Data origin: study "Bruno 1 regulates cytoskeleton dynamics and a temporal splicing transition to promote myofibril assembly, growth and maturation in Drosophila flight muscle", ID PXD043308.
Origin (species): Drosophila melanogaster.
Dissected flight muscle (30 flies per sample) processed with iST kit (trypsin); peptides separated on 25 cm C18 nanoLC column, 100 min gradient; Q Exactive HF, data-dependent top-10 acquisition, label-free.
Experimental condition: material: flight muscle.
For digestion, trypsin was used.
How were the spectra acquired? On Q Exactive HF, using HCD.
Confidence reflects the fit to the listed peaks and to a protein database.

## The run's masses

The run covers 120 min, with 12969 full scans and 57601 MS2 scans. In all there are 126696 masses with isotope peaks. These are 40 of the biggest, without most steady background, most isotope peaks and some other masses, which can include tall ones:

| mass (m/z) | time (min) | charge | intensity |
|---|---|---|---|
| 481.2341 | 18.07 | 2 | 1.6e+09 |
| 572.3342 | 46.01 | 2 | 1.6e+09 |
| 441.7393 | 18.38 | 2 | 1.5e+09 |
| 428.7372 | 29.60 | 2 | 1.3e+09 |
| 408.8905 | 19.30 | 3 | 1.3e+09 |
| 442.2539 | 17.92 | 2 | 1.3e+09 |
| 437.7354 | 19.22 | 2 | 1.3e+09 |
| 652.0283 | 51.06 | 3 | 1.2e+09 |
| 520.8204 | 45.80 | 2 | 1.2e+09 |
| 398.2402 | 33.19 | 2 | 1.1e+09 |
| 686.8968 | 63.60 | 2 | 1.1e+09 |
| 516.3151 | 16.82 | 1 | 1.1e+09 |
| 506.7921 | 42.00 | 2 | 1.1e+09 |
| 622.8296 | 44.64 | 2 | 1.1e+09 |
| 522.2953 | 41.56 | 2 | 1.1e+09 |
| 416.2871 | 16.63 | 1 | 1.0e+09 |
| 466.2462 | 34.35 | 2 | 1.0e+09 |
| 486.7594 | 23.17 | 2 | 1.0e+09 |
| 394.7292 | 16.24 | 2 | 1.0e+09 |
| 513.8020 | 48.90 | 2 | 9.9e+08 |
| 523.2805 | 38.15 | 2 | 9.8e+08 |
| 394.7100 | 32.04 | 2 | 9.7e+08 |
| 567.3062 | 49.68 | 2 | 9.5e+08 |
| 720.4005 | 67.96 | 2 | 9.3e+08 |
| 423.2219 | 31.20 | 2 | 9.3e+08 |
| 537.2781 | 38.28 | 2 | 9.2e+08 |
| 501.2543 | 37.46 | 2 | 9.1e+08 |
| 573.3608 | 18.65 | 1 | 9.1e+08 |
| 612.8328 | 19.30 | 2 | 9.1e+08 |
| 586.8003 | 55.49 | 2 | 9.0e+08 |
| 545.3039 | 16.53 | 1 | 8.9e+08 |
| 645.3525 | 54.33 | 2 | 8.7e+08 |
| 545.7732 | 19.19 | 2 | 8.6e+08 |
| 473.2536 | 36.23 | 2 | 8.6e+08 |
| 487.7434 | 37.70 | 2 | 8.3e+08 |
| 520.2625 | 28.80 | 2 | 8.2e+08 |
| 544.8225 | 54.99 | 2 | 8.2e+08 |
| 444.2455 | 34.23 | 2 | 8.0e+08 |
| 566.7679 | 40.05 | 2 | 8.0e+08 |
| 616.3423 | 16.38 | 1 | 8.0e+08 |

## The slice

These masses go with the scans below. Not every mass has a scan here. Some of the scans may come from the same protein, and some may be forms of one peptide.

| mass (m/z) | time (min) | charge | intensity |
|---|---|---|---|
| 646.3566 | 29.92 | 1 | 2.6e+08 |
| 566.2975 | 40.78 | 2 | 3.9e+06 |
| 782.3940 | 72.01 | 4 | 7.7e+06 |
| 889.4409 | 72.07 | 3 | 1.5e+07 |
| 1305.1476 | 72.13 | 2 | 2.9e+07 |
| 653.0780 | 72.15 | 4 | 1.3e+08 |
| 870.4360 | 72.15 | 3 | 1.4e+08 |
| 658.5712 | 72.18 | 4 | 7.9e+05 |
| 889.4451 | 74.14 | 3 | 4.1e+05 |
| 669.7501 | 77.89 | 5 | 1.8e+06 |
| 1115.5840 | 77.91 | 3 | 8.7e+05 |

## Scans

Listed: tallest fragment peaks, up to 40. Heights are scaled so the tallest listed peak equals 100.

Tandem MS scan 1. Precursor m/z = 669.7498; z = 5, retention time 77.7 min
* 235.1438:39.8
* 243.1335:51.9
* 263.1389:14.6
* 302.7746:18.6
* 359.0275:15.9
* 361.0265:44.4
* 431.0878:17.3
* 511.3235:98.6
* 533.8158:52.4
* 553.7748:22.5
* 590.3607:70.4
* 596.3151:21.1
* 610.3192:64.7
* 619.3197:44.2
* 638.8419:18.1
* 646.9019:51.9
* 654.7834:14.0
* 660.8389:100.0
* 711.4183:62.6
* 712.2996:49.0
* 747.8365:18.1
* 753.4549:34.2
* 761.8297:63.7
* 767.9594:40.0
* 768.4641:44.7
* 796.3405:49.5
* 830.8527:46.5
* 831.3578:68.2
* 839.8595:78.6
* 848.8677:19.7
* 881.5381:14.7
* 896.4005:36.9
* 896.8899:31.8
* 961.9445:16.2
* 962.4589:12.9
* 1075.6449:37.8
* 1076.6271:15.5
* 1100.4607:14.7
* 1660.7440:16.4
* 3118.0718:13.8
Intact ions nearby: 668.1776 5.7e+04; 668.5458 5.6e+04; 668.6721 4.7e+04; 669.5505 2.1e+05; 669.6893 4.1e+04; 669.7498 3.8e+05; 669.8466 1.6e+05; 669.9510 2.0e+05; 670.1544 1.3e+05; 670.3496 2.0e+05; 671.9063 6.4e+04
Ion assignments: 243.1335 int(IE), 511.3235 y5, 533.8158 y10 2+, 590.3607 y11 2+, 646.9019 y12 2+, 654.7834 b13 2+, 711.4183 y13 2+, 712.2996 b14 2+, 753.4549 y7, 761.8297 b15 2+, 767.9594 y14 2+, 768.4641 y14 2+ M+1, 796.3405 b16-H2O 2+, 839.8595 b17-H2O 2+, 848.8677 b17 2+, 881.5381 y8, 896.4005 b18-H2O 2+, 961.9445 b19 2+, 1100.4607 b11
Best candidate: AFDHDGAGSIEHADVSSILEILGQKLEPPAVK picked at isotope +1 [0.90]
From: RH03361p (TpnC4, Q8SZM6)

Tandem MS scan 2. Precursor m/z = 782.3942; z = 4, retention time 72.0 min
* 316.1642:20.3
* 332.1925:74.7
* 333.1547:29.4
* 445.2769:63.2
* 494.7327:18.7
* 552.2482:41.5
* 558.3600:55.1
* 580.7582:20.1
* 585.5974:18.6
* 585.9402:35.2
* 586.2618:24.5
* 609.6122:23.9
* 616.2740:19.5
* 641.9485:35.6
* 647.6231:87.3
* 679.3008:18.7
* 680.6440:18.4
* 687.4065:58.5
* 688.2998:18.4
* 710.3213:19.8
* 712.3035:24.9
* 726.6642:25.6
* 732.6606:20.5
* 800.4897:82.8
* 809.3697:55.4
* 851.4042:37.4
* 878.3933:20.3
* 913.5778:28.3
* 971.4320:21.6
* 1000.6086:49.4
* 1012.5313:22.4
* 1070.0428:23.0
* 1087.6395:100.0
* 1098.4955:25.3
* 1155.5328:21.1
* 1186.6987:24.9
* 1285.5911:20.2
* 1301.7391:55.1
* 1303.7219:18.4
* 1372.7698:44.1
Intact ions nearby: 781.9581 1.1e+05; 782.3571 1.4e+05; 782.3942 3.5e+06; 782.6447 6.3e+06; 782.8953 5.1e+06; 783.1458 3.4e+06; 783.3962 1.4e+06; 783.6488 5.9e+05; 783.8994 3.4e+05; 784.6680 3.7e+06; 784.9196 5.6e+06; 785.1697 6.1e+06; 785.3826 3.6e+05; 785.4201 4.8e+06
Ion assignments: 332.1925 y3, 333.1547 b3, 445.2769 y4, 494.7327 b8 2+, 552.2482 b9 2+, 558.3600 y5, 580.7582 b10 2+, 585.5974 b16 3+, 616.2740 b11 2+, 647.6231 b18 3+, 679.3008 b13-H2O 2+, 680.6440 b19 3+, 687.4065 y6, 688.2998 b13 2+, 800.4897 y7, 809.3697 b15 2+, 851.4042 b7, 913.5778 y8, 971.4320 b8-NH3, 1000.6086 y9, 1012.5313 y20 2+, 1070.0428 y21 2+, 1087.6395 y10, 1098.4955 b21-H2O 2+, 1155.5328 b22-NH3 2+, 1186.6987 y11, 1301.7391 y12, 1372.7698 y13
Best candidate: NAFK[Carbamidomethyl]AFDHDGAGSIEHADVSSILEILGQK [0.65]
From: RH03361p (TpnC4, Q8SZM6), if the peptide is right

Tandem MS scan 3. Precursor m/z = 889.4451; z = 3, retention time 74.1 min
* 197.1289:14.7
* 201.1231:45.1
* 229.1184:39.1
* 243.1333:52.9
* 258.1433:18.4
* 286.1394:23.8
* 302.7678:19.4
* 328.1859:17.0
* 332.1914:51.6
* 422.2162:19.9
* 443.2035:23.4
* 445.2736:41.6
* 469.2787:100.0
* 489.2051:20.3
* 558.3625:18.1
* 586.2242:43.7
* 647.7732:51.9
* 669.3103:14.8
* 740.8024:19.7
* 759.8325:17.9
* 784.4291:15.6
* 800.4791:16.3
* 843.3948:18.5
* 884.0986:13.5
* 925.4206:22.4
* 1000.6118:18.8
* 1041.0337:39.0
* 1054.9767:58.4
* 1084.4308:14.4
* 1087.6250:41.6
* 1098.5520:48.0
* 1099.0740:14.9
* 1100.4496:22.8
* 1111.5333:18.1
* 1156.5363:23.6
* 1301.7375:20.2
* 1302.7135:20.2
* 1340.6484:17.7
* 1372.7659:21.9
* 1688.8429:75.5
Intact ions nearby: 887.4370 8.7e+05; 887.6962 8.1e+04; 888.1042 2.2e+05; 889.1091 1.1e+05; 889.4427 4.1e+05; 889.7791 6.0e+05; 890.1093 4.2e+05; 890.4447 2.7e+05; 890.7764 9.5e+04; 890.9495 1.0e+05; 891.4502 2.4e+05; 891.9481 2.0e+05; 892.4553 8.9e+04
Ion assignments: 201.1231 int(SI), 243.1333 int(IE), 258.1433 y2-NH3, 286.1394 int(ADV), 332.1914 y3, 445.2736 y4, 558.3625 y5, 586.2242 b5, 647.7732 b12 2+, 740.8024 b14 2+, 800.4791 y7, 1000.6118 y9, 1041.0337 y20 2+, 1054.9767 b20 2+, 1087.6250 y10, 1098.5520 y21 2+, 1100.4496 b11, 1111.5333 b21 2+, 1301.7375 y12, 1372.7659 y13
Best candidate: AFDHDGAGSIEH[Carbamidomethyl]ADVSSILEILGQK [0.70]
From: RH03361p (TpnC4, Q8SZM6), if the peptide is right

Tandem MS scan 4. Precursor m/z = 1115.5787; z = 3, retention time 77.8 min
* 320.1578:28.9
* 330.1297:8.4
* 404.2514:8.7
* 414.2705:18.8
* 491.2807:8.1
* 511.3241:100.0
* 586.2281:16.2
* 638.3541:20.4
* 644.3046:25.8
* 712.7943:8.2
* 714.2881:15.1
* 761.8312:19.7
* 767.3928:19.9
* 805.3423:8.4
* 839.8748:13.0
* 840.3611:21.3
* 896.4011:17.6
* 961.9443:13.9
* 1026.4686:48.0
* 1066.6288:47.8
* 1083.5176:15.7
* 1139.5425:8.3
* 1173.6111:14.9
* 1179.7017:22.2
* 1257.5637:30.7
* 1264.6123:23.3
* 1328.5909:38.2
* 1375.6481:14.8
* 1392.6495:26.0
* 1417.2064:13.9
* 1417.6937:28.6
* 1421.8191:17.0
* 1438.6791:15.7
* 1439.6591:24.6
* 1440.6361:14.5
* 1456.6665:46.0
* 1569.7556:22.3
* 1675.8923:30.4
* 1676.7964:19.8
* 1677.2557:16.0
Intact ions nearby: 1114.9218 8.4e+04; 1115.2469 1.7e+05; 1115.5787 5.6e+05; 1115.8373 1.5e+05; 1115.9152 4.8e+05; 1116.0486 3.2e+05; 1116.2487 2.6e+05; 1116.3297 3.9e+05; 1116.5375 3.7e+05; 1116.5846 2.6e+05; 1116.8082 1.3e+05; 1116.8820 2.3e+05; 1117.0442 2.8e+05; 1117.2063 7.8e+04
Ion assignments: 414.2705 y4, 511.3241 y5, 586.2281 b5, 714.2881 b7, 761.8312 b15 2+, 805.3423 b16 2+, 839.8748 b17-H2O 2+, 896.4011 b18-H2O 2+, 961.9443 b19 2+, 1026.4686 b20 2+, 1066.6288 y10, 1139.5425 b22 2+, 1179.7017 y11, 1417.2064 b27 2+, 1421.8191 y13
Best candidate: AFDHDGAGSIEHADVSSILEILGQKLEPPAVK picked at isotope +1 [0.90]
From: RH03361p (TpnC4, Q8SZM6)

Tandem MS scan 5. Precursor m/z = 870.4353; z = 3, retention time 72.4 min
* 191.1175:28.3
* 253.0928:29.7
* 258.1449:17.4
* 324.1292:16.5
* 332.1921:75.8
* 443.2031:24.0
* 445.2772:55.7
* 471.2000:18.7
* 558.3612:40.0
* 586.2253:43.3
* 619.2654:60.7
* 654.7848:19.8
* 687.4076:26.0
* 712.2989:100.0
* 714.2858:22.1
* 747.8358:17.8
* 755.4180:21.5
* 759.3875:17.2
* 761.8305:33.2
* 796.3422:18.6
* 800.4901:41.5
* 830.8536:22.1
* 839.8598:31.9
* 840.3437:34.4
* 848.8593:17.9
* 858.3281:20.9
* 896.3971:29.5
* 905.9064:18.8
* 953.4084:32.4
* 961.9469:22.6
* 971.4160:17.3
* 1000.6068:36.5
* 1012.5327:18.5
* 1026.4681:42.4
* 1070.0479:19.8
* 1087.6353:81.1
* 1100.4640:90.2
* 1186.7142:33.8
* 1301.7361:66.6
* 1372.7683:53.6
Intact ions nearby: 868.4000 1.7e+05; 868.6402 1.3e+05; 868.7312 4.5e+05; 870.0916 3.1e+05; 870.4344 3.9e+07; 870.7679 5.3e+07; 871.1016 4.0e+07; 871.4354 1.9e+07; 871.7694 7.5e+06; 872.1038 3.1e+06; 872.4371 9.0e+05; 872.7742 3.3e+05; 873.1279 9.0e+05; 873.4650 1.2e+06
Ion assignments: 191.1175 a2, 253.0928 int(DH), 258.1449 y2-NH3, 324.1292 int(HAD), 332.1921 y3, 443.2031 a4, 445.2772 y4, 471.2000 b4, 558.3612 y5, 586.2253 b5, 619.2654 b12 2+, 654.7848 b13 2+, 687.4076 y6, 712.2989 b14 2+, 714.2858 b7, 755.4180 y14 2+, 759.3875 y22 3+, 761.8305 b15 2+, 796.3422 b16-H2O 2+, 800.4901 y7, 839.8598 b17-H2O 2+, 848.8593 b17 2+, 858.3281 b9, 896.3971 b18-H2O 2+, 953.4084 b10-H2O, 961.9469 b19 2+, 971.4160 b10, 1000.6068 y9, 1012.5327 y20 2+, 1026.4681 b20 2+, 1070.0479 y21 2+, 1087.6353 y10, 1100.4640 b11, 1186.7142 y11, 1301.7361 y12, 1372.7683 y13
Best candidate: AFDHDGAGSIEHADVSSILEILGQK [0.99]
From: RH03361p (TpnC4, Q8SZM6)

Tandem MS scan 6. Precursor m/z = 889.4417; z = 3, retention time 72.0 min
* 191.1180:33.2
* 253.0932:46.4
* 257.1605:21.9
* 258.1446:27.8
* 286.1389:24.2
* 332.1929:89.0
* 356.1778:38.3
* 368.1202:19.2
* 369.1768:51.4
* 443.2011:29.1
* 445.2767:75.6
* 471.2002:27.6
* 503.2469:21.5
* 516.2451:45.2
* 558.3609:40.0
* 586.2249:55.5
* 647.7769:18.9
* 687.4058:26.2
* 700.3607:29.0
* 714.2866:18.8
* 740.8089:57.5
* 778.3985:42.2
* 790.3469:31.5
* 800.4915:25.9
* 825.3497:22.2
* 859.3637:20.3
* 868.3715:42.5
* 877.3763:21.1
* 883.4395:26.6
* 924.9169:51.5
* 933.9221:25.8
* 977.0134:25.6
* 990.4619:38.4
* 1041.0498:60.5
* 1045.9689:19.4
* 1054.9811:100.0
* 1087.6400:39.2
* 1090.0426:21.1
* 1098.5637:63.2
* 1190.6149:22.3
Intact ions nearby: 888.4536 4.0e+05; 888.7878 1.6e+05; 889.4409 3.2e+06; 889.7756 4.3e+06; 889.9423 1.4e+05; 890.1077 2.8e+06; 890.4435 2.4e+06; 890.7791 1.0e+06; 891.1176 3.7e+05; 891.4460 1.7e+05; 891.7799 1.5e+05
Compared with scan 5, this peptide measures about 57.02 Da heavier. Recurring here: scan 5's b5, b7, y3, y4, y5, y6, y7 and y10. Shifted by that mass, divided by the ion's charge: that scan's b12 2+ to 647.7769, b14 2+ to 740.8089, b15 2+ to 790.3469, b17 2+ to 877.3763, b19 2+ to 990.4619.
Ion assignments: 191.1180 a2, 253.0932 int(DH), 257.1605 y2-H2O, 258.1446 y2-NH3, 286.1389 int(ADV), 332.1929 y3, 368.1202 int(DHD), 445.2767 y4, 471.2002 b4, 558.3609 y5, 586.2249 b5, 647.7769 b12 2+, 687.4058 y6, 714.2866 b7, 740.8089 b14 2+, 778.3985 y22 3+, 790.3469 b15 2+, 800.4915 y7, 868.3715 b17-H2O 2+, 877.3763 b17 2+, 883.4395 prec-H2O 3+, 924.9169 b18-H2O 2+, 933.9221 b18 2+, 977.0134 y18 2+, 990.4619 b19 2+, 1041.0498 y20 2+, 1045.9689 b20-H2O 2+, 1054.9811 b20 2+, 1087.6400 y10, 1090.0426 y21-NH3 2+, 1098.5637 y21 2+
Best candidate: AFDHDGAGSIEH[Carbamidomethyl]ADVSSILEILGQK [0.55] / AFDHDGAGSIE[Carbamidomethyl]HADVSSILEILGQK [0.20]
From: RH03361p (TpnC4, Q8SZM6), if the peptide is right

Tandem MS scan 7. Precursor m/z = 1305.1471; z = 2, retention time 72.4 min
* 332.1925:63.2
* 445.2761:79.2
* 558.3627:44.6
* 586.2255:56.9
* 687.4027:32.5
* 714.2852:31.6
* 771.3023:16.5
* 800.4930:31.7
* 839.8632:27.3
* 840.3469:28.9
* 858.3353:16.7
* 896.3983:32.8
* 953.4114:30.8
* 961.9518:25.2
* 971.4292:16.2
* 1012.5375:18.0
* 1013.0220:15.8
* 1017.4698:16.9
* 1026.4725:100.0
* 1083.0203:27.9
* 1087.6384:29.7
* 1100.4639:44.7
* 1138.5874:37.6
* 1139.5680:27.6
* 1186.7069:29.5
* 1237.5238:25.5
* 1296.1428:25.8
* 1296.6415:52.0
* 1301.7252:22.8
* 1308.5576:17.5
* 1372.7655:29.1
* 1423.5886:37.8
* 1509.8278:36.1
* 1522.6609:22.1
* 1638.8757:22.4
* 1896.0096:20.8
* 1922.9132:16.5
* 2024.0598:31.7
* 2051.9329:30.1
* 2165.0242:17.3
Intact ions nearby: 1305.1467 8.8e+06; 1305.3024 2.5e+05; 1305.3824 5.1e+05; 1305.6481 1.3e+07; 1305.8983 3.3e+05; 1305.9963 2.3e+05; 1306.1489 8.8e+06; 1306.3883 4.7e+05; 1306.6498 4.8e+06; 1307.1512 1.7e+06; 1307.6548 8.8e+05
The same neutral mass as scan 5, at another charge and at about the same time. Recurring here: that scan's y5, y6, y7, y10, y11, y12, y13 and y20 2+.
Ion assignments: 332.1925 y3, 445.2761 y4, 558.3627 y5, 586.2255 b5, 687.4027 y6, 714.2852 b7, 771.3023 b8, 800.4930 y7, 839.8632 b17-H2O 2+, 858.3353 b9, 896.3983 b18-H2O 2+, 953.4114 b10-H2O, 961.9518 b19 2+, 971.4292 b10, 1012.5375 y20 2+, 1017.4698 b20-H2O 2+, 1026.4725 b20 2+, 1083.0203 b21 2+, 1087.6384 y10, 1100.4639 b11, 1138.5874 y22 2+, 1139.5680 b22 2+, 1186.7069 y11, 1237.5238 b12, 1296.1428 prec-H2O 2+, 1296.6415 prec-NH3 2+, 1301.7252 y12, 1308.5576 b13, 1372.7655 y13, 1423.5886 b14, 1509.8278 y14, 1522.6609 b15, 1638.8757 y15, 1896.0096 y18, 1922.9132 b19, 2024.0598 y20, 2051.9329 b20, 2165.0242 b21
Best candidate: AFDHDGAGSIEHADVSSILEILGQK [0.99]
From: RH03361p (TpnC4, Q8SZM6)

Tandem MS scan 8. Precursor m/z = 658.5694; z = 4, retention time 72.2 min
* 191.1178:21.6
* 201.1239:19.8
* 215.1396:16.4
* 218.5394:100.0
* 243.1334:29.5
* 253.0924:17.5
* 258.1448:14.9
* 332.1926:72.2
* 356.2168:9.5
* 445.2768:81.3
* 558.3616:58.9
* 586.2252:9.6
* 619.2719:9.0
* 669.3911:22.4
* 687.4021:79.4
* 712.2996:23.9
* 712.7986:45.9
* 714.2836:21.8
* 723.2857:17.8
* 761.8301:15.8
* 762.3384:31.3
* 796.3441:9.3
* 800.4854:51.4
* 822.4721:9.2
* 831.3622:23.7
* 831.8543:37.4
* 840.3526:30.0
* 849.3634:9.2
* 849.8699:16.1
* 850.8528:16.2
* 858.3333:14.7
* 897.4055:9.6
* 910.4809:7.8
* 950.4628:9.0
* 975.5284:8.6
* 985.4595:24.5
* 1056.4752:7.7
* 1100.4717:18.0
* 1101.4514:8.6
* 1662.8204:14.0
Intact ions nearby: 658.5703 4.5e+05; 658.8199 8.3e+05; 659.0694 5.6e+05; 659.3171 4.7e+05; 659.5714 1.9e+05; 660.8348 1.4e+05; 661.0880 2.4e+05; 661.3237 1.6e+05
Ion assignments: 191.1178 a2, 258.1448 y2-NH3, 332.1926 y3, 445.2768 y4, 558.3616 y5, 586.2252 b5, 619.2719 b12 2+, 712.2996 b14 2+, 714.2836 b7, 761.8301 b15 2+, 796.3441 b16-H2O 2+, 822.4721 y7, 858.3333 b9, 1100.4717 b11
Best candidate: AFDHDGAGSIEHADVSSILEILGQK plus a sodium ion in place of a proton (+21.982 Da), site not determined [0.40]
From: RH03361p (TpnC4, Q8SZM6), if the peptide is right

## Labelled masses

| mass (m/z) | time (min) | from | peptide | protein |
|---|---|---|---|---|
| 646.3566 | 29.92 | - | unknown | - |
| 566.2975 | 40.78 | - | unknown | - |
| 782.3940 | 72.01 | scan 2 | NAFK[Carbamidomethyl]AFDHDGAGSIEHADVSSILEILGQK (uncertain) | TpnC4, if the peptide is right |
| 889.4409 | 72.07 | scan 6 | AFDHDGAGSIEH[Carbamidomethyl]ADVSSILEILGQK (uncertain) | TpnC4, if the peptide is right |
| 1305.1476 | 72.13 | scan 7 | AFDHDGAGSIEHADVSSILEILGQK | TpnC4 |
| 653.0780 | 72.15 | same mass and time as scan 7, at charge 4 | AFDHDGAGSIEHADVSSILEILGQK | TpnC4 |
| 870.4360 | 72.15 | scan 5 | AFDHDGAGSIEHADVSSILEILGQK | TpnC4 |
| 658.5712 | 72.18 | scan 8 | AFDHDGAGSIEHADVSSILEILGQK + a sodium ion in place of a proton (+21.982 Da) (site open) (only a guess) | TpnC4, if the peptide is right |
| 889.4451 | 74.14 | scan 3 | AFDHDGAGSIEH[Carbamidomethyl]ADVSSILEILGQK (uncertain) | TpnC4, if the peptide is right |
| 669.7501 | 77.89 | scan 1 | AFDHDGAGSIEHADVSSILEILGQKLEPPAVK picked at isotope +1 | TpnC4 |
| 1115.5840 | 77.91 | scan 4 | AFDHDGAGSIEHADVSSILEILGQKLEPPAVK picked at isotope +1 | TpnC4 |

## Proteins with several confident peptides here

- Scans 1, 4, 5 and 7: 2 peptides of RH03361p (TpnC4, Q8SZM6). These scans cover residues 20-51 of its 153 residues. Scans 2, 3, 6 and 8 may belong here too.